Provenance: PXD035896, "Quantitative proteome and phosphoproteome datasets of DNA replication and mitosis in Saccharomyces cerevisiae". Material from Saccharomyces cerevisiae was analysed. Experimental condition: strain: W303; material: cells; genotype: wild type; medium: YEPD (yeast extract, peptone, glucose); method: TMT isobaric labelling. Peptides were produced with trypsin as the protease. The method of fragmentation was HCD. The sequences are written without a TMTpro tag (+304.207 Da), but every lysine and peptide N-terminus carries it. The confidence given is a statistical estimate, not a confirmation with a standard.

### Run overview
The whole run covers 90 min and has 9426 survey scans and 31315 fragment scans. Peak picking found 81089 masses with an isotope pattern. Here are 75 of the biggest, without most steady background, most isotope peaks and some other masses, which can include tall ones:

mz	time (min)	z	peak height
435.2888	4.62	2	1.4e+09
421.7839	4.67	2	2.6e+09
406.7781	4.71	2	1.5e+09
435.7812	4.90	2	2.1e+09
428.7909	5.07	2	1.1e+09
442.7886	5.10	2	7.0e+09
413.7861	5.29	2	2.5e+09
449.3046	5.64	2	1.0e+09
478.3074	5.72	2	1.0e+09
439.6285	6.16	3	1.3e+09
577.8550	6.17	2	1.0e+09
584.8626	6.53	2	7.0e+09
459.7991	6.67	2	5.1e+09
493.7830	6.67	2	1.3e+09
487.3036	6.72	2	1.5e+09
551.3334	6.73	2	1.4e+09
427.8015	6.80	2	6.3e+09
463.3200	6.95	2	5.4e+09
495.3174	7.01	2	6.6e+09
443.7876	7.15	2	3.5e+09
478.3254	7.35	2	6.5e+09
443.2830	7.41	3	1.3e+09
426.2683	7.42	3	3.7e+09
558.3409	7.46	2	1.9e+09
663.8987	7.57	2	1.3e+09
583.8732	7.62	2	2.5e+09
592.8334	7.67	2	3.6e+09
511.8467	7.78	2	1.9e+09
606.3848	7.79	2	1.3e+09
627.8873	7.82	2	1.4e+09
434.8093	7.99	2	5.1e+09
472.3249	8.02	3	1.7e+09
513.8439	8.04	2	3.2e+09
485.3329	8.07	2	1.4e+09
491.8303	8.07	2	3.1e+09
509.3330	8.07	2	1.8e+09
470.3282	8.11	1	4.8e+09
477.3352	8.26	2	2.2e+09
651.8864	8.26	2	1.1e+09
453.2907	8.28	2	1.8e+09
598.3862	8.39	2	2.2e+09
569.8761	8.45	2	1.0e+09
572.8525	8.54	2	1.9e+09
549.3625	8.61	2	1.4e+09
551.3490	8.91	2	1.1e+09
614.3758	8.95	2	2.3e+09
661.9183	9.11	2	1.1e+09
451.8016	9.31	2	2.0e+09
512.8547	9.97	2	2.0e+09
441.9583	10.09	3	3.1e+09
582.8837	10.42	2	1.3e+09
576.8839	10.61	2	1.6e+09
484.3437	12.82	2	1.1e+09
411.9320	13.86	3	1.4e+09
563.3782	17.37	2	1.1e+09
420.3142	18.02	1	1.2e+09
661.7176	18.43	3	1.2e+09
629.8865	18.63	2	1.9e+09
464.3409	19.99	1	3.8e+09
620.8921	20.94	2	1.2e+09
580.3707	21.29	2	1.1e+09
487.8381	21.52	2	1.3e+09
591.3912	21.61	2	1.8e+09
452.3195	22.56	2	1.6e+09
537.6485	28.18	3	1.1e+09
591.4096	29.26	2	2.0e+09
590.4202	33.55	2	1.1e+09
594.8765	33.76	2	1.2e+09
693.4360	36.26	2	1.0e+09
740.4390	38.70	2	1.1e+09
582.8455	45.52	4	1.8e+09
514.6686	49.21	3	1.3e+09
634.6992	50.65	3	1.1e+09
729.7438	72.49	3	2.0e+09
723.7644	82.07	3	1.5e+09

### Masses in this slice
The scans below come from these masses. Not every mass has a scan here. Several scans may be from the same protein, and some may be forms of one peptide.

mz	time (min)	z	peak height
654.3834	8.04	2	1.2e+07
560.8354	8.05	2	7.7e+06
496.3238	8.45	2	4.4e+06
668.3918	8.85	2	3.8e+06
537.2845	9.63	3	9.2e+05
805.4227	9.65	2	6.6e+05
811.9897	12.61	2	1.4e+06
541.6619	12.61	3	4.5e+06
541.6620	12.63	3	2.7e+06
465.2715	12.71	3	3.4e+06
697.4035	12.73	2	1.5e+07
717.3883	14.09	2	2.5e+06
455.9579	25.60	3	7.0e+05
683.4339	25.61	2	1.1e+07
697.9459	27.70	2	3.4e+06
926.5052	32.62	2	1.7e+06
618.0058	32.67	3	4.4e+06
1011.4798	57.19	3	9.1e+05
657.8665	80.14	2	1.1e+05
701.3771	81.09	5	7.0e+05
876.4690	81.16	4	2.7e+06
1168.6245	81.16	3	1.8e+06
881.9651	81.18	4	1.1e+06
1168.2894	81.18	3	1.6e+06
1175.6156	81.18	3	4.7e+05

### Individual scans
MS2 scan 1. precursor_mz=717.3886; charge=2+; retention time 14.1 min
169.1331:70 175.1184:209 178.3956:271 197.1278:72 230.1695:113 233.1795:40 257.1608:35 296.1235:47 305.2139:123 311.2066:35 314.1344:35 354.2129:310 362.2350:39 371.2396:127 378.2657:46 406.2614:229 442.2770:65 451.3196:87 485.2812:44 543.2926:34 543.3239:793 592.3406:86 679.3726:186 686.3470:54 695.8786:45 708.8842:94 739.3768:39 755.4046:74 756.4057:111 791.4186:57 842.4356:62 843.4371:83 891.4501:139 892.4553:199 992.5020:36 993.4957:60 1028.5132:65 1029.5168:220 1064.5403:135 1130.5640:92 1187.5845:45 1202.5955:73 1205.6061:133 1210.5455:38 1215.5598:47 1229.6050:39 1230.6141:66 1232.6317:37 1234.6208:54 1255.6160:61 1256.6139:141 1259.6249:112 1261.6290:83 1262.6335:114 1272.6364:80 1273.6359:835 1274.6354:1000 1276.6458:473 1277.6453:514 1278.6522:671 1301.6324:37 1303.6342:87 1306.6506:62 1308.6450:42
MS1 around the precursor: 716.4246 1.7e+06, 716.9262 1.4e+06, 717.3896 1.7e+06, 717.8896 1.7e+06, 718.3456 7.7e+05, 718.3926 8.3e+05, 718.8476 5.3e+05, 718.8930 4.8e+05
Likeliest peptide: TWSPDTAPVR
Probability: 99%
Source protein: Cofilin (COF1, Q03048)
Assigned peaks:
169.1331:70 [?] 175.1184:209 [y1] 178.3956:271 [?] 197.1278:72 [?] 230.1695:113 [?] 233.1795:40 [?] 257.1608:35 [y2-NH3] 296.1235:47 [internal PDT-H2O] 305.2139:123 [intact tag] 311.2066:35 [?] 314.1344:35 [internal PDT] 354.2129:310 [y3-NH3] 362.2350:39 [?] 371.2396:127 [y3] 378.2657:46 [a1] 406.2614:229 [b1] 442.2770:65 [y4] 451.3196:87 [?] 485.2812:44 [?] 543.2926:34 [?] 543.3239:793 [y5] 592.3406:86 [b2] 679.3726:186 [b3] 686.3470:54 [?] 695.8786:45 [?] 708.8842:94 [?] 739.3768:39 [?] 755.4046:74 [y7] 756.4057:111 [?] 791.4186:57 [?] 842.4356:62 [y8] 843.4371:83 [?] 891.4501:139 [b5] 892.4553:199 [?] 992.5020:36 [b6] 993.4957:60 [?] 1028.5132:65 [y9] 1029.5168:220 [?] 1064.5403:135 [?] 1130.5640:92 [?] 1187.5845:45 [?] 1202.5955:73 [?] 1205.6061:133 [?] 1210.5455:38 [?] 1215.5598:47 [?] 1229.6050:39 [?] 1230.6141:66 [?] 1232.6317:37 [?] 1234.6208:54 [?] 1255.6160:61 [?] 1256.6139:141 [?] 1259.6249:112 [?] 1261.6290:83 [?] 1262.6335:114 [?] 1272.6364:80 [?] 1273.6359:835 [?] 1274.6354:1000 [?] 1276.6458:473 [?] 1277.6453:514 [?] 1278.6522:671 [?] 1301.6324:37 [?] 1303.6342:87 [?] 1306.6506:62 [?] 1308.6450:42 [?]

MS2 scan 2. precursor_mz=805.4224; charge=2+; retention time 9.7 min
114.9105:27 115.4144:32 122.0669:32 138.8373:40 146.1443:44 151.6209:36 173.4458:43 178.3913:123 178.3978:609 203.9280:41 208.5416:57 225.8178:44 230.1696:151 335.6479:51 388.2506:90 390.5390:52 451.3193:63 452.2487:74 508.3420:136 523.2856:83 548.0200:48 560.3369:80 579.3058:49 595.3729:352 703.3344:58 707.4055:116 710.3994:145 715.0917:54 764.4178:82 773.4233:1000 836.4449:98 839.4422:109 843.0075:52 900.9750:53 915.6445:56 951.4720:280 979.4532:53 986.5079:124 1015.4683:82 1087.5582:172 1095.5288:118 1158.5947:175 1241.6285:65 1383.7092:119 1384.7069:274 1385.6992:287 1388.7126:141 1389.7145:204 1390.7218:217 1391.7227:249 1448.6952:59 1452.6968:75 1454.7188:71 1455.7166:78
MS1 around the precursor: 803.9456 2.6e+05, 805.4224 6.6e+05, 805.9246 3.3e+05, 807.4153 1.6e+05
Likeliest peptide: M(+15.99)ATFEDSGK
Probability: 99%
Source protein: Nucleolar protein 13 (NOP13, P53883)
Assigned peaks:
114.9105:27 [?] 115.4144:32 [?] 122.0669:32 [?] 138.8373:40 [?] 146.1443:44 [?] 151.6209:36 [?] 173.4458:43 [?] 178.3913:123 [?] 178.3978:609 [?] 203.9280:41 [?] 208.5416:57 [?] 225.8178:44 [?] 230.1696:151 [?] 335.6479:51 [?] 388.2506:90 [?] 390.5390:52 [?] 451.3193:63 [y1] 452.2487:74 [b1] 508.3420:136 [y2] 523.2856:83 [b2] 548.0200:48 [?] 560.3369:80 [b3-CH4SO] 579.3058:49 [?] 595.3729:352 [y3] 703.3344:58 [?] 707.4055:116 [b4-CH4SO] 710.3994:145 [y4] 715.0917:54 [?] 764.4178:82 [?] 773.4233:1000 [precursor-CH4SO^2] 836.4449:98 [b5-CH4SO] 839.4422:109 [y5] 843.0075:52 [?] 900.9750:53 [?] 915.6445:56 [?] 951.4720:280 [b6-CH4SO] 979.4532:53 [?] 986.5079:124 [y6] 1015.4683:82 [b6] 1087.5582:172 [y7] 1095.5288:118 [b8-CH4SO] 1158.5947:175 [y8] 1241.6285:65 [?] 1383.7092:119 [?] 1384.7069:274 [?] 1385.6992:287 [?] 1388.7126:141 [?] 1389.7145:204 [?] 1390.7218:217 [?] 1391.7227:249 [?] 1448.6952:59 [?] 1452.6968:75 [?] 1454.7188:71 [?] 1455.7166:78 [?]

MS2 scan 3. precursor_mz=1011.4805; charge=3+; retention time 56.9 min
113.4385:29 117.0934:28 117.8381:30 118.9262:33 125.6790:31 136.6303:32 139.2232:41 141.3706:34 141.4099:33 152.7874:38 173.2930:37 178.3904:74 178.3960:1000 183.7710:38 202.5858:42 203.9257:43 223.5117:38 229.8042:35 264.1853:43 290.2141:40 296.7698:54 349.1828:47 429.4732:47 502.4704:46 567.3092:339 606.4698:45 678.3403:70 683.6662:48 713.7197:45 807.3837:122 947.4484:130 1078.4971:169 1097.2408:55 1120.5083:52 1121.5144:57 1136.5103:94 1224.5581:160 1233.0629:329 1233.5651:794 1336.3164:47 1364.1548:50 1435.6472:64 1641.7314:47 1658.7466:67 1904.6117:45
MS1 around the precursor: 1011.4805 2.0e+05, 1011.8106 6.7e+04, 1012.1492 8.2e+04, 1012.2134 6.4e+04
Likeliest peptide: FDPPDFDENNLFRPTDEISESSR at M+1
Probability: 90%
Source protein: DNA repair and recombination protein RAD52 (RAD52, P06778)
Assigned peaks:
113.4385:29 [?] 117.0934:28 [?] 117.8381:30 [?] 118.9262:33 [?] 125.6790:31 [?] 136.6303:32 [?] 139.2232:41 [?] 141.3706:34 [?] 141.4099:33 [?] 152.7874:38 [?] 173.2930:37 [?] 178.3904:74 [?] 178.3960:1000 [?] 183.7710:38 [?] 202.5858:42 [?] 203.9257:43 [?] 223.5117:38 [?] 229.8042:35 [?] 264.1853:43 [?] 290.2141:40 [?] 296.7698:54 [?] 349.1828:47 [y3] 429.4732:47 [?] 502.4704:46 [?] 567.3092:339 [b2] 606.4698:45 [?] 678.3403:70 [y6] 683.6662:48 [?] 713.7197:45 [?] 807.3837:122 [y7] 947.4484:130 [y16^2] 1078.4971:169 [y18^2] 1097.2408:55 [?] 1120.5083:52 [y10] 1121.5144:57 [y10 13C] 1136.5103:94 [?] 1224.5581:160 [y21-NH3^2] 1233.0629:329 [y21^2] 1233.5651:794 [y21^2 13C] 1336.3164:47 [?] 1364.1548:50 [?] 1435.6472:64 [?] 1641.7314:47 [?] 1658.7466:67 [?] 1904.6117:45 [?]

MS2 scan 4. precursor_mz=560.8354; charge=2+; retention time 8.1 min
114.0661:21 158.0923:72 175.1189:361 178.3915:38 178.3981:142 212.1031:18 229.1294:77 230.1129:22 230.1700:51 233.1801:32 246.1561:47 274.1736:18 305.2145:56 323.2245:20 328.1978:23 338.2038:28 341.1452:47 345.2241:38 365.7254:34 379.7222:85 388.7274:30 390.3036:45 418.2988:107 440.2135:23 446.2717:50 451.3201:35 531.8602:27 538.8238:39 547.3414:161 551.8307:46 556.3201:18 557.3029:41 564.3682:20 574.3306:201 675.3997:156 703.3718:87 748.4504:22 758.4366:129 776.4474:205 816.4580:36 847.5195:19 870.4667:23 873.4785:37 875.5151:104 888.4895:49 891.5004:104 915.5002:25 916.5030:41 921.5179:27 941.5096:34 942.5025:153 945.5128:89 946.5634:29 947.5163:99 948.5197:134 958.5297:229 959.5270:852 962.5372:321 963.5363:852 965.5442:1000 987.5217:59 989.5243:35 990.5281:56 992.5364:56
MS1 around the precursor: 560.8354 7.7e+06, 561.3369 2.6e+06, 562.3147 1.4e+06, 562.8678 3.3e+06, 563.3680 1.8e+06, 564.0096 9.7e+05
Likeliest peptide: LEQTVAR
Probability: 99%
Source protein: Low specificity L-threonine aldolase (GLY1, P37303)
Assigned peaks:
114.0661:21 [?] 158.0923:72 [y1-NH3] 175.1189:361 [y1] 178.3915:38 [?] 178.3981:142 [?] 212.1031:18 [?] 229.1294:77 [y2-NH3] 230.1129:22 [?] 230.1700:51 [?] 233.1801:32 [?] 246.1561:47 [y2] 274.1736:18 [?] 305.2145:56 [intact tag] 323.2245:20 [?] 328.1978:23 [y3-NH3] 338.2038:28 [?] 341.1452:47 [?] 345.2241:38 [y3] 365.7254:34 [?] 379.7222:85 [?] 388.7274:30 [?] 390.3036:45 [a1] 418.2988:107 [b1] 440.2135:23 [?] 446.2717:50 [y4] 451.3201:35 [?] 531.8602:27 [?] 538.8238:39 [?] 547.3414:161 [b2] 551.8307:46 [precursor-H2O^2] 556.3201:18 [y5-H2O] 557.3029:41 [y5-NH3] 564.3682:20 [?] 574.3306:201 [y5] 675.3997:156 [b3] 703.3718:87 [y6] 748.4504:22 [a4] 758.4366:129 [b4-H2O] 776.4474:205 [b4] 816.4580:36 [?] 847.5195:19 [a5] 870.4667:23 [?] 873.4785:37 [?] 875.5151:104 [b5] 888.4895:49 [?] 891.5004:104 [?] 915.5002:25 [?] 916.5030:41 [?] 921.5179:27 [?] 941.5096:34 [?] 942.5025:153 [?] 945.5128:89 [?] 946.5634:29 [?] 947.5163:99 [?] 948.5197:134 [?] 958.5297:229 [?] 959.5270:852 [?] 962.5372:321 [?] 963.5363:852 [?] 965.5442:1000 [?] 987.5217:59 [?] 989.5243:35 [?] 990.5281:56 [?] 992.5364:56 [?]

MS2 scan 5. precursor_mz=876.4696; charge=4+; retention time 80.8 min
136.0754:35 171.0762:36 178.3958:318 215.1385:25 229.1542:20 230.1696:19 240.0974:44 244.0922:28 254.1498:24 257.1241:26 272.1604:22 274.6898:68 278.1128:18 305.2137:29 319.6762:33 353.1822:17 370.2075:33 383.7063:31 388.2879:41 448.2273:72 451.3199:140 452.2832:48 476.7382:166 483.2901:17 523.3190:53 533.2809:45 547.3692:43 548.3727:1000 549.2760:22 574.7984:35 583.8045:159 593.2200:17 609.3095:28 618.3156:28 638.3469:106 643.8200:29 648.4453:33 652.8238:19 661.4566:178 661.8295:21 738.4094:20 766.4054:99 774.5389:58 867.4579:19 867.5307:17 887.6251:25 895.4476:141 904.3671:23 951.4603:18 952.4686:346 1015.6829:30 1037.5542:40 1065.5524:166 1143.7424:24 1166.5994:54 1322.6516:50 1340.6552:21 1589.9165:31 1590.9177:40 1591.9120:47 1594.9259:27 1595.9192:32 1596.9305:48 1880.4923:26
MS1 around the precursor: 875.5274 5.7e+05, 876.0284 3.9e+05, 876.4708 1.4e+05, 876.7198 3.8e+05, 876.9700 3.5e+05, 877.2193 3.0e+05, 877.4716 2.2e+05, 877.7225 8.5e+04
Likeliest peptide: FADQEGLTSSVGEYNENTIQQLLLPK
Probability: 99%
Source protein: DASH complex subunit DAM1 (DAM1, P53267)
Assigned peaks:
136.0754:35 [Imm-Y] 171.0762:36 [?] 178.3958:318 [?] 215.1385:25 [internal LT] 229.1542:20 [?] 230.1696:19 [?] 240.0974:44 [?] 244.0922:28 [internal DQ] 254.1498:24 [internal GLT-H2O] 257.1241:26 [internal QQ] 272.1604:22 [internal GLT] 274.6898:68 [y2^2] 278.1128:18 [internal YN] 305.2137:29 [intact tag] 319.6762:33 [?] 353.1822:17 [?] 370.2075:33 [internal IQQ] 383.7063:31 [?] 388.2879:41 [?] 448.2273:72 [?] 451.3199:140 [y1] 452.2832:48 [b1] 476.7382:166 [?] 483.2901:17 [internal IQQL] 523.3190:53 [b2] 533.2809:45 [?] 547.3692:43 [?] 548.3727:1000 [y2] 549.2760:22 [?] 574.7984:35 [?] 583.8045:159 [?] 593.2200:17 [?] 609.3095:28 [?] 618.3156:28 [?] 638.3469:106 [b3] 643.8200:29 [?] 648.4453:33 [?] 652.8238:19 [?] 661.4566:178 [y3] 661.8295:21 [?] 738.4094:20 [a4] 766.4054:99 [b4] 774.5389:58 [y4] 867.4579:19 [a5] 867.5307:17 [?] 887.6251:25 [y5] 895.4476:141 [b5] 904.3671:23 [?] 951.4603:18 [?] 952.4686:346 [b6] 1015.6829:30 [y6] 1037.5542:40 [a7] 1065.5524:166 [b7] 1143.7424:24 [y7] 1166.5994:54 [b8] 1322.6516:50 [b10-H2O] 1340.6552:21 [b10] 1589.9165:31 [?] 1590.9177:40 [?] 1591.9120:47 [?] 1594.9259:27 [?] 1595.9192:32 [?] 1596.9305:48 [?] 1880.4923:26 [?]

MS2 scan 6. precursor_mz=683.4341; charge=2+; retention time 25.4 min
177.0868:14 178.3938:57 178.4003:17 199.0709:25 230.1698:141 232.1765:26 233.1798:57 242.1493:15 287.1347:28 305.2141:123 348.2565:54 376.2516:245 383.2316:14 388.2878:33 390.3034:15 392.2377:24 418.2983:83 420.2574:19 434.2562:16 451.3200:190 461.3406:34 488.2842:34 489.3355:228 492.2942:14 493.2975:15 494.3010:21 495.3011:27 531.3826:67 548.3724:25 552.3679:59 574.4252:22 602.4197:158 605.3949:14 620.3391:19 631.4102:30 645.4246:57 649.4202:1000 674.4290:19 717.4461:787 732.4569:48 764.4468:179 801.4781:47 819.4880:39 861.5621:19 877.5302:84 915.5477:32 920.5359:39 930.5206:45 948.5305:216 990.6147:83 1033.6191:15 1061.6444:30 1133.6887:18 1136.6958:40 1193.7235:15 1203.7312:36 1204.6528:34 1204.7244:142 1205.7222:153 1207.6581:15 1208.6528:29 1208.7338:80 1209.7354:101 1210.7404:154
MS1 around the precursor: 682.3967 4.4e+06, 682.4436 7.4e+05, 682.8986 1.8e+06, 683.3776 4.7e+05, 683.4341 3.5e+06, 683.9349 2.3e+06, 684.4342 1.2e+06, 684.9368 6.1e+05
Likeliest peptide: ALLDPTK
Probability: 99%
Source protein: Nucleolar protein 13 (NOP13, P53883)
Assigned peaks:
177.0868:14 [?] 178.3938:57 [?] 178.4003:17 [?] 199.0709:25 [?] 230.1698:141 [?] 232.1765:26 [?] 233.1798:57 [?] 242.1493:15 [?] 287.1347:28 [?] 305.2141:123 [intact tag] 348.2565:54 [a1] 376.2516:245 [b1] 383.2316:14 [?] 388.2878:33 [?] 390.3034:15 [?] 392.2377:24 [?] 418.2983:83 [?] 420.2574:19 [?] 434.2562:16 [?] 451.3200:190 [y1] 461.3406:34 [a2] 488.2842:34 [?] 489.3355:228 [b2] 492.2942:14 [?] 493.2975:15 [?] 494.3010:21 [?] 495.3011:27 [?] 531.3826:67 [?] 548.3724:25 [?] 552.3679:59 [y2] 574.4252:22 [a3] 602.4197:158 [b3] 605.3949:14 [?] 620.3391:19 [?] 631.4102:30 [y3-H2O] 645.4246:57 [?] 649.4202:1000 [y3] 674.4290:19 [precursor-H2O^2] 717.4461:787 [b4] 732.4569:48 [?] 764.4468:179 [y4] 801.4781:47 [?] 819.4880:39 [?] 861.5621:19 [?] 877.5302:84 [y5] 915.5477:32 [b6] 920.5359:39 [?] 930.5206:45 [?] 948.5305:216 [?] 990.6147:83 [y6] 1033.6191:15 [?] 1061.6444:30 [?] 1133.6887:18 [?] 1136.6958:40 [?] 1193.7235:15 [?] 1203.7312:36 [?] 1204.6528:34 [?] 1204.7244:142 [?] 1205.7222:153 [?] 1207.6581:15 [?] 1208.6528:29 [?] 1208.7338:80 [?] 1209.7354:101 [?] 1210.7404:154 [?]

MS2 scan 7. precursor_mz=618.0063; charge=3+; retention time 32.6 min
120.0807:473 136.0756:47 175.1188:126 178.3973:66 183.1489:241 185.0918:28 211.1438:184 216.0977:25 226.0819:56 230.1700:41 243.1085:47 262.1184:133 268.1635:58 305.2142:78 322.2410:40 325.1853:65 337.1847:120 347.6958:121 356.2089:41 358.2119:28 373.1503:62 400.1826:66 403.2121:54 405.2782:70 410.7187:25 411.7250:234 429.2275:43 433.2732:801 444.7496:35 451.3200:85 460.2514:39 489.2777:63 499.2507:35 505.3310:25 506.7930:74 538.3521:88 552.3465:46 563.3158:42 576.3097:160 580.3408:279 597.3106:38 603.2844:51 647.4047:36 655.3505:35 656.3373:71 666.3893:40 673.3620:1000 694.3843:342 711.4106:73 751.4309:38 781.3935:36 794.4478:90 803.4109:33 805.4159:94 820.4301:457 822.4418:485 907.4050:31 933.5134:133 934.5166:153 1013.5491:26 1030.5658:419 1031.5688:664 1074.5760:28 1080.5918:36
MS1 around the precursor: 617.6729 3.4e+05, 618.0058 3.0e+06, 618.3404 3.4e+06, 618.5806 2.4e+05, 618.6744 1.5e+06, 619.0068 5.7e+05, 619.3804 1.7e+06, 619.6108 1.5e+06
Likeliest peptide: QFNQPLFPSSQVR
Probability: 99%
Source protein: DASH complex subunit DAM1 (DAM1, P53267)
Assigned peaks:
120.0807:473 [Imm-F] 136.0756:47 [?] 175.1188:126 [y1] 178.3973:66 [?] 183.1489:241 [internal PL-CO] 185.0918:28 [internal PS] 211.1438:184 [internal PL] 216.0977:25 [internal SQ] 226.0819:56 [?] 230.1700:41 [?] 243.1085:47 [internal NQ] 262.1184:133 [internal FN] 268.1635:58 [?] 305.2142:78 [intact tag] 322.2410:40 [?] 325.1853:65 [?] 337.1847:120 [y6^2] 347.6958:121 [?] 356.2089:41 [?] 358.2119:28 [internal PLF] 373.1503:62 [?] 400.1826:66 [internal PSSQ] 403.2121:54 [?] 405.2782:70 [a1] 410.7187:25 [y7^2] 411.7250:234 [?] 429.2275:43 [?] 433.2732:801 [b1] 444.7496:35 [?] 451.3200:85 [?] 460.2514:39 [?] 489.2777:63 [y4] 499.2507:35 [internal PSSQV] 505.3310:25 [?] 506.7930:74 [?] 538.3521:88 [?] 552.3465:46 [a2] 563.3158:42 [b2-NH3] 576.3097:160 [y5] 580.3408:279 [b2] 597.3106:38 [?] 603.2844:51 [?] 647.4047:36 [?] 655.3505:35 [y6-H2O] 656.3373:71 [y6-NH3] 666.3893:40 [a3] 673.3620:1000 [y6] 694.3843:342 [b3] 711.4106:73 [?] 751.4309:38 [?] 781.3935:36 [?] 794.4478:90 [a4] 803.4109:33 [y7-NH3] 805.4159:94 [b4-NH3] 820.4301:457 [y7] 822.4418:485 [b4] 907.4050:31 [?] 933.5134:133 [y8] 934.5166:153 [y8 13C] 1013.5491:26 [y9-NH3] 1030.5658:419 [y9] 1031.5688:664 [?] 1074.5760:28 [?] 1080.5918:36 [?]

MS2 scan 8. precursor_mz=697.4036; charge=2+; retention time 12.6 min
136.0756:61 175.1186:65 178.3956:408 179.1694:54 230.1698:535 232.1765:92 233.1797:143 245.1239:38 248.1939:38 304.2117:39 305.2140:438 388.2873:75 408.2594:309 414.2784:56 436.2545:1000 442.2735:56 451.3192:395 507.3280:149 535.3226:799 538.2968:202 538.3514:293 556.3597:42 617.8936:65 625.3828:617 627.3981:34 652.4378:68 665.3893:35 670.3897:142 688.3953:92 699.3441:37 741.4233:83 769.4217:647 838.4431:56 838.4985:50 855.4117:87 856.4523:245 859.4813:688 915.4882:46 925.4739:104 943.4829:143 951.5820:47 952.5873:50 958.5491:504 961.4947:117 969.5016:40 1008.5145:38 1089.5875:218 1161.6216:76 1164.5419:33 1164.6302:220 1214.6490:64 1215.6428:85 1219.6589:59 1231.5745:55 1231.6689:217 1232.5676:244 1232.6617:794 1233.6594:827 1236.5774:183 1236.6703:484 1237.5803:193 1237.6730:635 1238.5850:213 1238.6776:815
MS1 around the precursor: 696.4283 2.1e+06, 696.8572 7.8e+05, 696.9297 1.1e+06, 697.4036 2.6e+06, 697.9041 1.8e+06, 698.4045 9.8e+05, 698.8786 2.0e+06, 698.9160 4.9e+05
Likeliest peptide: MVYASSK
Probability: 95%
Source protein: Cofilin (COF1, Q03048)
Assigned peaks:
136.0756:61 [Imm-Y] 175.1186:65 [?] 178.3956:408 [?] 179.1694:54 [?] 230.1698:535 [?] 232.1765:92 [?] 233.1797:143 [?] 245.1239:38 [?] 248.1939:38 [?] 304.2117:39 [?] 305.2140:438 [intact tag] 388.2873:75 [?] 408.2594:309 [a1] 414.2784:56 [?] 436.2545:1000 [b1] 442.2735:56 [?] 451.3192:395 [y1] 507.3280:149 [a2] 535.3226:799 [b2] 538.2968:202 [?] 538.3514:293 [y2] 556.3597:42 [?] 617.8936:65 [?] 625.3828:617 [y3] 627.3981:34 [?] 652.4378:68 [?] 665.3893:35 [?] 670.3897:142 [a3] 688.3953:92 [precursor-H2O^2] 699.3441:37 [?] 741.4233:83 [a4] 769.4217:647 [b4] 838.4431:56 [b5-H2O] 838.4985:50 [?] 855.4117:87 [?] 856.4523:245 [b5] 859.4813:688 [y5] 915.4882:46 [a6] 925.4739:104 [b6-H2O] 943.4829:143 [b6] 951.5820:47 [?] 952.5873:50 [?] 958.5491:504 [y6] 961.4947:117 [?] 969.5016:40 [?] 1008.5145:38 [?] 1089.5875:218 [?] 1161.6216:76 [?] 1164.5419:33 [?] 1164.6302:220 [?] 1214.6490:64 [?] 1215.6428:85 [?] 1219.6589:59 [?] 1231.5745:55 [?] 1231.6689:217 [?] 1232.5676:244 [?] 1232.6617:794 [?] 1233.6594:827 [?] 1236.5774:183 [?] 1236.6703:484 [?] 1237.5803:193 [?] 1237.6730:635 [?] 1238.5850:213 [?] 1238.6776:815 [?]

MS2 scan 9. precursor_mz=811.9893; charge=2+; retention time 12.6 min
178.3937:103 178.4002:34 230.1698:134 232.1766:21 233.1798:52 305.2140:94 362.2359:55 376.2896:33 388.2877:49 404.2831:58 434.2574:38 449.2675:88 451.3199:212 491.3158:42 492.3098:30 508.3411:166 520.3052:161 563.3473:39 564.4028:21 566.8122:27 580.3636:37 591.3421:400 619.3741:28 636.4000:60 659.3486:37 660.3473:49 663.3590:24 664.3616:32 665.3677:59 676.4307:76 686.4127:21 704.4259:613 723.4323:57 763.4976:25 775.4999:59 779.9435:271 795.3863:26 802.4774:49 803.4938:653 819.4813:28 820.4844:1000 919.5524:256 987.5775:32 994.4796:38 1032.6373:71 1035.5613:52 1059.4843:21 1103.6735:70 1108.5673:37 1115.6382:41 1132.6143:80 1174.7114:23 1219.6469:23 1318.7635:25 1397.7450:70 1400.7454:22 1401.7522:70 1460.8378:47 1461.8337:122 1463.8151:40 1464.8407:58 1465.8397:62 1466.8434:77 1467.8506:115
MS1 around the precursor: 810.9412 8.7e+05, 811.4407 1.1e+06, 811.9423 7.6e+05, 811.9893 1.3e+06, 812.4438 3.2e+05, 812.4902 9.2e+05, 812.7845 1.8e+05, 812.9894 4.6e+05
Likeliest peptide: GSAAIVPSQGK
Probability: 99%
Source protein: Nucleolar protein 13 (NOP13, P53883)
Assigned peaks:
178.3937:103 [?] 178.4002:34 [?] 230.1698:134 [?] 232.1766:21 [?] 233.1798:52 [?] 305.2140:94 [intact tag] 362.2359:55 [b1] 376.2896:33 [?] 388.2877:49 [?] 404.2831:58 [?] 434.2574:38 [?] 449.2675:88 [b2] 451.3199:212 [y1] 491.3158:42 [y2-NH3] 492.3098:30 [a3] 508.3411:166 [y2] 520.3052:161 [b3] 563.3473:39 [a4] 564.4028:21 [?] 566.8122:27 [?] 580.3636:37 [?] 591.3421:400 [b4] 619.3741:28 [y3-NH3] 636.4000:60 [y3] 659.3486:37 [?] 660.3473:49 [?] 663.3590:24 [?] 664.3616:32 [?] 665.3677:59 [?] 676.4307:76 [a5] 686.4127:21 [b5-H2O] 704.4259:613 [b5] 723.4323:57 [y4] 763.4976:25 [?] 775.4999:59 [a6] 779.9435:271 [?] 795.3863:26 [?] 802.4774:49 [y5-H2O] 803.4938:653 [b6] 819.4813:28 [?] 820.4844:1000 [y5] 919.5524:256 [y6] 987.5775:32 [b8] 994.4796:38 [?] 1032.6373:71 [y7] 1035.5613:52 [?] 1059.4843:21 [?] 1103.6735:70 [y8] 1108.5673:37 [?] 1115.6382:41 [b9] 1132.6143:80 [?] 1174.7114:23 [y9] 1219.6469:23 [?] 1318.7635:25 [?] 1397.7450:70 [?] 1400.7454:22 [?] 1401.7522:70 [?] 1460.8378:47 [?] 1461.8337:122 [?] 1463.8151:40 [?] 1464.8407:58 [?] 1465.8397:62 [?] 1466.8434:77 [?] 1467.8506:115 [?]

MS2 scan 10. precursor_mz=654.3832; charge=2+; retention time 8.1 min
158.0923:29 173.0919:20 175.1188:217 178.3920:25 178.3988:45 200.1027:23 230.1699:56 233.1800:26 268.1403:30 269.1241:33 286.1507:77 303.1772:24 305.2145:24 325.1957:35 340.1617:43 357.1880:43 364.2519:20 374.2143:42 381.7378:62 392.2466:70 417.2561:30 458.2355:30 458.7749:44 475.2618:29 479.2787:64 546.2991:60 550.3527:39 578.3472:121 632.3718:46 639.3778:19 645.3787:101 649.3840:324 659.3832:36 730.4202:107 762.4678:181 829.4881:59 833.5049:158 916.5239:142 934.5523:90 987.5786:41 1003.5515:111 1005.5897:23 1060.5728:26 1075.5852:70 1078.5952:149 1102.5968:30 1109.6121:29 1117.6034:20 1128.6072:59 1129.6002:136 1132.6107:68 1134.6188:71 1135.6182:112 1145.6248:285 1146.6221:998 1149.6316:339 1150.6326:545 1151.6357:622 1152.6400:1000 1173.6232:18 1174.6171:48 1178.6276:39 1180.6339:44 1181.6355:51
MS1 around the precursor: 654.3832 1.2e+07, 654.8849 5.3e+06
Likeliest peptide: SSVALATAQR
Probability: 99%
Source protein: Nucleolar protein 13 (NOP13, P53883)
Assigned peaks:
158.0923:29 [y1-NH3] 173.0919:20 [?] 175.1188:217 [y1] 178.3920:25 [?] 178.3988:45 [?] 200.1027:23 [?] 230.1699:56 [?] 233.1800:26 [?] 268.1403:30 [?] 269.1241:33 [?] 286.1507:77 [y2-NH3] 303.1772:24 [y2] 305.2145:24 [intact tag] 325.1957:35 [?] 340.1617:43 [?] 357.1880:43 [y3-NH3] 364.2519:20 [a1] 374.2143:42 [y3] 381.7378:62 [?] 392.2466:70 [b1] 417.2561:30 [?] 458.2355:30 [y4-NH3] 458.7749:44 [?] 475.2618:29 [y4] 479.2787:64 [b2] 546.2991:60 [y5] 550.3527:39 [a3] 578.3472:121 [b3] 632.3718:46 [?] 639.3778:19 [?] 645.3787:101 [precursor-H2O^2] 649.3840:324 [b4] 659.3832:36 [y6] 730.4202:107 [y7] 762.4678:181 [b5] 829.4881:59 [y8] 833.5049:158 [b6] 916.5239:142 [y9] 934.5523:90 [b7] 987.5786:41 [b8-H2O] 1003.5515:111 [?] 1005.5897:23 [b8] 1060.5728:26 [?] 1075.5852:70 [?] 1078.5952:149 [?] 1102.5968:30 [?] 1109.6121:29 [?] 1117.6034:20 [?] 1128.6072:59 [?] 1129.6002:136 [?] 1132.6107:68 [?] 1134.6188:71 [?] 1135.6182:112 [?] 1145.6248:285 [?] 1146.6221:998 [?] 1149.6316:339 [?] 1150.6326:545 [?] 1151.6357:622 [?] 1152.6400:1000 [?] 1173.6232:18 [?] 1174.6171:48 [?] 1178.6276:39 [?] 1180.6339:44 [?] 1181.6355:51 [?]

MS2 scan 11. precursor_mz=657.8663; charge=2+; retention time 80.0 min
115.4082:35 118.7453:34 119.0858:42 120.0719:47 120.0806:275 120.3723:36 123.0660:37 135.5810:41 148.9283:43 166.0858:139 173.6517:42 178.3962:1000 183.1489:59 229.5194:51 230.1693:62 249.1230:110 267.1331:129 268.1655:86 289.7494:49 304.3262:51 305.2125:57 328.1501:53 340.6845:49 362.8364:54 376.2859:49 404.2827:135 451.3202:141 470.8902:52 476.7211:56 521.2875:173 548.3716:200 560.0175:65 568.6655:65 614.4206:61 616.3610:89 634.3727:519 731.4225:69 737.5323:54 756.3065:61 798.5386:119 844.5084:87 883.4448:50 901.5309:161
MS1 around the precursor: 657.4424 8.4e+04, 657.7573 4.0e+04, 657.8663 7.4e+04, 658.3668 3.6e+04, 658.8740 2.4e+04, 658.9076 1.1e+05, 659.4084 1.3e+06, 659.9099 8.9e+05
Likeliest peptide: DTLPLGFTF
Probability: 99%
Source protein: Hexokinase-1 (HXK1, P04806)
Assigned peaks:
115.4082:35 [?] 118.7453:34 [?] 119.0858:42 [?] 120.0719:47 [?] 120.0806:275 [Imm-F] 120.3723:36 [?] 123.0660:37 [?] 135.5810:41 [?] 148.9283:43 [?] 166.0858:139 [y1] 173.6517:42 [?] 178.3962:1000 [?] 183.1489:59 [?] 229.5194:51 [?] 230.1693:62 [?] 249.1230:110 [y2-H2O] 267.1331:129 [y2] 268.1655:86 [internal PLG] 289.7494:49 [?] 304.3262:51 [?] 305.2125:57 [intact tag] 328.1501:53 [?] 340.6845:49 [?] 362.8364:54 [?] 376.2859:49 [?] 404.2827:135 [?] 451.3202:141 [?] 470.8902:52 [?] 476.7211:56 [?] 521.2875:173 [b2] 548.3716:200 [?] 560.0175:65 [?] 568.6655:65 [?] 614.4206:61 [?] 616.3610:89 [b3-H2O] 634.3727:519 [b3] 731.4225:69 [b4] 737.5323:54 [?] 756.3065:61 [?] 798.5386:119 [?] 844.5084:87 [b5] 883.4448:50 [?] 901.5309:161 [b6]

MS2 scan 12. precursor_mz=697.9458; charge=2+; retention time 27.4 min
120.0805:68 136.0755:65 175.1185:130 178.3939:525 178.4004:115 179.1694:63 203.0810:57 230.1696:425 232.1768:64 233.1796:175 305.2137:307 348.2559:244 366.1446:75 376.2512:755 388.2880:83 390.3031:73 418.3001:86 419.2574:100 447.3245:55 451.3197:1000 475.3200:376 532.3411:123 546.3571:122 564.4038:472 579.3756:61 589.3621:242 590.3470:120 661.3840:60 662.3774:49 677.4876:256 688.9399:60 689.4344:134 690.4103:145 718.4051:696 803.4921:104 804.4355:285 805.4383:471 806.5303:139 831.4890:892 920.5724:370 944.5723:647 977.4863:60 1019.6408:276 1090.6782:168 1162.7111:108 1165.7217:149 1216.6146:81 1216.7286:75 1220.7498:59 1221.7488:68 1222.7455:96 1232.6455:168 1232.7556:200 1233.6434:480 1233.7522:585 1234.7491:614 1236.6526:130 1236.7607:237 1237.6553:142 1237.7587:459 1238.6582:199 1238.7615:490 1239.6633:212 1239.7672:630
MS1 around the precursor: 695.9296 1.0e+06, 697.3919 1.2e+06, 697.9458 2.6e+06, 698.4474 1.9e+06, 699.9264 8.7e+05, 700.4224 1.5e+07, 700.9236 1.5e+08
Likeliest peptide: AVNELIK
Probability: 99%
Source protein: Proteasome-interacting protein CIC1 (CIC1, P38779)
Assigned peaks:
120.0805:68 [?] 136.0755:65 [?] 175.1185:130 [?] 178.3939:525 [?] 178.4004:115 [?] 179.1694:63 [?] 203.0810:57 [?] 230.1696:425 [?] 232.1768:64 [?] 233.1796:175 [?] 305.2137:307 [intact tag] 348.2559:244 [a1] 366.1446:75 [?] 376.2512:755 [b1] 388.2880:83 [?] 390.3031:73 [?] 418.3001:86 [?] 419.2574:100 [?] 447.3245:55 [a2] 451.3197:1000 [y1] 475.3200:376 [b2] 532.3411:123 [?] 546.3571:122 [?] 564.4038:472 [y2] 579.3756:61 [?] 589.3621:242 [b3] 590.3470:120 [?] 661.3840:60 [?] 662.3774:49 [?] 677.4876:256 [y3] 688.9399:60 [precursor-H2O^2] 689.4344:134 [precursor-NH3^2] 690.4103:145 [a4] 718.4051:696 [b4] 803.4921:104 [a5] 804.4355:285 [?] 805.4383:471 [?] 806.5303:139 [y4] 831.4890:892 [b5] 920.5724:370 [y5] 944.5723:647 [b6] 977.4863:60 [?] 1019.6408:276 [y6] 1090.6782:168 [?] 1162.7111:108 [?] 1165.7217:149 [?] 1216.6146:81 [?] 1216.7286:75 [?] 1220.7498:59 [?] 1221.7488:68 [?] 1222.7455:96 [?] 1232.6455:168 [?] 1232.7556:200 [?] 1233.6434:480 [?] 1233.7522:585 [?] 1234.7491:614 [?] 1236.6526:130 [?] 1236.7607:237 [?] 1237.6553:142 [?] 1237.7587:459 [?] 1238.6582:199 [?] 1238.7615:490 [?] 1239.6633:212 [?] 1239.7672:630 [?]

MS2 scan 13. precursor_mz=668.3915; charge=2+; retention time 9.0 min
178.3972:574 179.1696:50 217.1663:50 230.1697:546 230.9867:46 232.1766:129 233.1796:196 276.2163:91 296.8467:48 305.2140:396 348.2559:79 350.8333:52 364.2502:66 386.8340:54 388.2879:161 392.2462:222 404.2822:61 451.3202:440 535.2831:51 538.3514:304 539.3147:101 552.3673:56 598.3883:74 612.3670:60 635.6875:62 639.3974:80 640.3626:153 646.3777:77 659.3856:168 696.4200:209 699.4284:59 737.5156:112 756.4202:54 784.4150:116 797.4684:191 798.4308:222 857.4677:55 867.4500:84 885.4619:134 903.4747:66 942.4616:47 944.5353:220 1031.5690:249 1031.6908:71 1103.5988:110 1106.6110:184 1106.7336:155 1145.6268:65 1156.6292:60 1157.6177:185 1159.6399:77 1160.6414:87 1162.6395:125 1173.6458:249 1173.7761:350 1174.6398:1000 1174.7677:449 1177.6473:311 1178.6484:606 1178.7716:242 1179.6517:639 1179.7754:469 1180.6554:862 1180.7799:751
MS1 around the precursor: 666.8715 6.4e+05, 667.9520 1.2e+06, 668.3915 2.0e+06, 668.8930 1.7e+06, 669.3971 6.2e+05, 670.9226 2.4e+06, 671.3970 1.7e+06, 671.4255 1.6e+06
Likeliest peptide: SFTGTSK
Probability: 90%
Source protein: Proteasome-interacting protein CIC1 (CIC1, P38779)
Assigned peaks:
178.3972:574 [?] 179.1696:50 [?] 217.1663:50 [?] 230.1697:546 [?] 230.9867:46 [?] 232.1766:129 [?] 233.1796:196 [?] 276.2163:91 [?] 296.8467:48 [?] 305.2140:396 [intact tag] 348.2559:79 [?] 350.8333:52 [?] 364.2502:66 [a1] 386.8340:54 [?] 388.2879:161 [?] 392.2462:222 [b1] 404.2822:61 [?] 451.3202:440 [y1] 535.2831:51 [?] 538.3514:304 [y2] 539.3147:101 [b2] 552.3673:56 [?] 598.3883:74 [?] 612.3670:60 [a3] 635.6875:62 [?] 639.3974:80 [y3] 640.3626:153 [b3] 646.3777:77 [?] 659.3856:168 [precursor-H2O^2] 696.4200:209 [y4] 699.4284:59 [?] 737.5156:112 [?] 756.4202:54 [?] 784.4150:116 [?] 797.4684:191 [y5] 798.4308:222 [b5] 857.4677:55 [a6] 867.4500:84 [b6-H2O] 885.4619:134 [b6] 903.4747:66 [?] 942.4616:47 [?] 944.5353:220 [y6] 1031.5690:249 [?] 1031.6908:71 [?] 1103.5988:110 [?] 1106.6110:184 [?] 1106.7336:155 [?] 1145.6268:65 [?] 1156.6292:60 [?] 1157.6177:185 [?] 1159.6399:77 [?] 1160.6414:87 [?] 1162.6395:125 [?] 1173.6458:249 [?] 1173.7761:350 [?] 1174.6398:1000 [?] 1174.7677:449 [?] 1177.6473:311 [?] 1178.6484:606 [?] 1178.7716:242 [?] 1179.6517:639 [?] 1179.7754:469 [?] 1180.6554:862 [?] 1180.7799:751 [?]

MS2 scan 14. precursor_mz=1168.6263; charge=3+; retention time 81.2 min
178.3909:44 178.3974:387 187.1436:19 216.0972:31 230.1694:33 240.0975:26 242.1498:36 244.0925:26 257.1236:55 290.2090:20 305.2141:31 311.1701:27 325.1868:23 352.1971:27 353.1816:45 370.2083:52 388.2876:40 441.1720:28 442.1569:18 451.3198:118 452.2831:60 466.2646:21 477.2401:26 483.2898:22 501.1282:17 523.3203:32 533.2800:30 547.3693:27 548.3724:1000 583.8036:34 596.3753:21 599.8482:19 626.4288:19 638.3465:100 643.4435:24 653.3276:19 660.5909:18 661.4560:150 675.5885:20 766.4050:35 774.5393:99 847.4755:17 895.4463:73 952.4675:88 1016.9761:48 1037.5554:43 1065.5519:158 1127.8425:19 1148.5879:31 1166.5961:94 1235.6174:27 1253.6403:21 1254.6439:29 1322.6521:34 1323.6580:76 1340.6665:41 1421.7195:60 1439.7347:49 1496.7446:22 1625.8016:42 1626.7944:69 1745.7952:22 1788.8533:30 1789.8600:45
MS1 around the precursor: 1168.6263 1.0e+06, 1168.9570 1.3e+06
Likeliest peptide: FADQEGLTSSVGEYNENTIQQLLLPK at M+1
Probability: 90%
Source protein: DASH complex subunit DAM1 (DAM1, P53267)
Assigned peaks:
178.3909:44 [?] 178.3974:387 [?] 187.1436:19 [?] 216.0972:31 [internal NT] 230.1694:33 [?] 240.0975:26 [?] 242.1498:36 [internal IQ] 244.0925:26 [internal DQ] 257.1236:55 [internal QQ] 290.2090:20 [?] 305.2141:31 [intact tag] 311.1701:27 [?] 325.1868:23 [?] 352.1971:27 [?] 353.1816:45 [?] 370.2083:52 [internal IQQ] 388.2876:40 [?] 441.1720:28 [?] 442.1569:18 [?] 451.3198:118 [y1] 452.2831:60 [b1] 466.2646:21 [?] 477.2401:26 [?] 483.2898:22 [internal IQQL] 501.1282:17 [?] 523.3203:32 [b2] 533.2800:30 [?] 547.3693:27 [?] 548.3724:1000 [y2] 583.8036:34 [?] 596.3753:21 [?] 599.8482:19 [?] 626.4288:19 [?] 638.3465:100 [b3] 643.4435:24 [y3-H2O] 653.3276:19 [?] 660.5909:18 [?] 661.4560:150 [y3] 675.5885:20 [?] 766.4050:35 [b4] 774.5393:99 [y4] 847.4755:17 [?] 895.4463:73 [b5] 952.4675:88 [b6] 1016.9761:48 [?] 1037.5554:43 [a7] 1065.5519:158 [b7] 1127.8425:19 [?] 1148.5879:31 [b8-H2O] 1166.5961:94 [b8] 1235.6174:27 [b9-H2O] 1253.6403:21 [b9] 1254.6439:29 [b9 13C] 1322.6521:34 [b10-H2O] 1323.6580:76 [b10-H2O 13C] 1340.6665:41 [b10] 1421.7195:60 [b11-H2O] 1439.7347:49 [b11] 1496.7446:22 [b12] 1625.8016:42 [b13] 1626.7944:69 [b13 13C] 1745.7952:22 [?] 1788.8533:30 [b14] 1789.8600:45 [b14 13C]

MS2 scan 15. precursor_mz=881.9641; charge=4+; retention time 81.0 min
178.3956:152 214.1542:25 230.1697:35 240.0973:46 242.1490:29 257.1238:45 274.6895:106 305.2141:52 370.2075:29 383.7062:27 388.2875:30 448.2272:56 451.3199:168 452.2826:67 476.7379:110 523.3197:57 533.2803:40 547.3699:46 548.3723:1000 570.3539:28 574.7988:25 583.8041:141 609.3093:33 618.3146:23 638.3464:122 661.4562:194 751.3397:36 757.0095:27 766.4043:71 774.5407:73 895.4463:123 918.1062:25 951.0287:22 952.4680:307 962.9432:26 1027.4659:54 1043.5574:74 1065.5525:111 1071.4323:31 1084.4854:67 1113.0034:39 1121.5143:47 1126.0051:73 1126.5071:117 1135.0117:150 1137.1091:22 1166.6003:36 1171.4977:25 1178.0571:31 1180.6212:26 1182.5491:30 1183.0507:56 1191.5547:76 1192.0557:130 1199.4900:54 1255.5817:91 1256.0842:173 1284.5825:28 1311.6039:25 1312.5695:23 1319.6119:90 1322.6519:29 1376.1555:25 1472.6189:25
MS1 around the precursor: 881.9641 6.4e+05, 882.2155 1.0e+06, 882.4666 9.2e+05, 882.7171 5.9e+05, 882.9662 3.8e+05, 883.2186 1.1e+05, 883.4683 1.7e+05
Relative to scan 5, the neutral mass is about 21.98 Da heavier. The peaks in common include scan 5's b6, b7, b8, y1, y2, y2^2, y3 and y4.
Likeliest peptide: FADQEGLTSSVGEYNENTIQQLLLPK + a sodium ion in place of a proton (+21.982 Da) (site open)
Probability: 90%
Source protein: DASH complex subunit DAM1 (DAM1, P53267)
Assigned peaks:
178.3956:152 [?] 214.1542:25 [internal IQ-CO] 230.1697:35 [?] 240.0973:46 [?] 242.1490:29 [internal IQ] 257.1238:45 [internal QQ] 274.6895:106 [y2^2] 305.2141:52 [intact tag] 370.2075:29 [internal IQQ] 383.7062:27 [?] 388.2875:30 [?] 448.2272:56 [?] 451.3199:168 [y1] 452.2826:67 [b1] 476.7379:110 [?] 523.3197:57 [b2] 533.2803:40 [?] 547.3699:46 [?] 548.3723:1000 [y2] 570.3539:28 [?] 574.7988:25 [?] 583.8041:141 [?] 609.3093:33 [?] 618.3146:23 [?] 638.3464:122 [b3] 661.4562:194 [y3] 751.3397:36 [?] 757.0095:27 [?] 766.4043:71 [b4] 774.5407:73 [y4] 895.4463:123 [b5] 918.1062:25 [?] 951.0287:22 [?] 952.4680:307 [b6] 962.9432:26 [?] 1027.4659:54 [?] 1043.5574:74 [y15^2] 1065.5525:111 [b7] 1071.4323:31 [?] 1084.4854:67 [?] 1113.0034:39 [?] 1121.5143:47 [?] 1126.0051:73 [?] 1126.5071:117 [?] 1135.0117:150 [?] 1137.1091:22 [?] 1166.6003:36 [b8] 1171.4977:25 [?] 1178.0571:31 [?] 1180.6212:26 [?] 1182.5491:30 [?] 1183.0507:56 [?] 1191.5547:76 [?] 1192.0557:130 [?] 1199.4900:54 [?] 1255.5817:91 [?] 1256.0842:173 [?] 1284.5825:28 [?] 1311.6039:25 [?] 1312.5695:23 [?] 1319.6119:90 [?] 1322.6519:29 [b10-H2O] 1376.1555:25 [?] 1472.6189:25 [?]

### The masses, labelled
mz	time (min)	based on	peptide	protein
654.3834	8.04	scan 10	SSVALATAQR	NOP13
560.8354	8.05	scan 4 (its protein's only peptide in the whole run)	LEQTVAR	GLY1 (rests on one peptide)
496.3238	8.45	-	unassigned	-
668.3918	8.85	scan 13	SFTGTSK	CIC1
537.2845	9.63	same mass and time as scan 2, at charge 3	M(+15.99)ATFEDSGK	NOP13
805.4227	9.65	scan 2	M(+15.99)ATFEDSGK	NOP13
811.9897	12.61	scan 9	GSAAIVPSQGK	NOP13
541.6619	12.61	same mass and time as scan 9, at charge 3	GSAAIVPSQGK	NOP13
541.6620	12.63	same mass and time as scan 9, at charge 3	GSAAIVPSQGK	NOP13
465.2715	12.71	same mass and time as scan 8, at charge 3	MVYASSK	COF1
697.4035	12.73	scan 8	MVYASSK	COF1
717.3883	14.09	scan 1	TWSPDTAPVR	COF1
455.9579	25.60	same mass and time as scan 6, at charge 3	ALLDPTK	NOP13
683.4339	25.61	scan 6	ALLDPTK	NOP13
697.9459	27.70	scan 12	AVNELIK	CIC1
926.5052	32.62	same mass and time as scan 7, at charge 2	QFNQPLFPSSQVR	DAM1
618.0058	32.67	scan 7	QFNQPLFPSSQVR	DAM1
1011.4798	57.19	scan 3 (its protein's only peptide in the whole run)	FDPPDFDENNLFRPTDEISESSR at M+1	RAD52 (rests on one peptide)
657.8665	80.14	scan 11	DTLPLGFTF	HXK1
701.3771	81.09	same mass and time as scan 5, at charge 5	FADQEGLTSSVGEYNENTIQQLLLPK	DAM1
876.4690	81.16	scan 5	FADQEGLTSSVGEYNENTIQQLLLPK	DAM1
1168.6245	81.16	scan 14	FADQEGLTSSVGEYNENTIQQLLLPK at M+1	DAM1
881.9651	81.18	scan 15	FADQEGLTSSVGEYNENTIQQLLLPK and a sodium ion in place of a proton (+21.982 Da), position not fixed by the fragments	DAM1
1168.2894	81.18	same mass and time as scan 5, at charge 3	FADQEGLTSSVGEYNENTIQQLLLPK	DAM1
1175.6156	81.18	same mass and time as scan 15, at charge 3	FADQEGLTSSVGEYNENTIQQLLLPK with a sodium ion in place of a proton (+21.982 Da) (unlocalised)	DAM1

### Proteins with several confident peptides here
- Scans 1 and 8: 2 peptides of Cofilin (COF1, Q03048). These scans cover residues 87-96 and 99-105 of its 143 residues.
- Scans 2, 6, 9 and 10: 4 peptides of Nucleolar protein 13 (NOP13, P53883). These scans cover residues 24-30, 270-278 and 378-398 of its 403 residues.
- Scans 5, 7, 14 and 15: 2 peptides of DASH complex subunit DAM1 (DAM1, P53267). These scans cover residues 41-66 and 172-184 of its 343 residues.
- Scans 12 and 13: 2 peptides of Proteasome-interacting protein CIC1 (CIC1, P38779). These scans cover residues 40-46 and 87-93 of its 376 residues.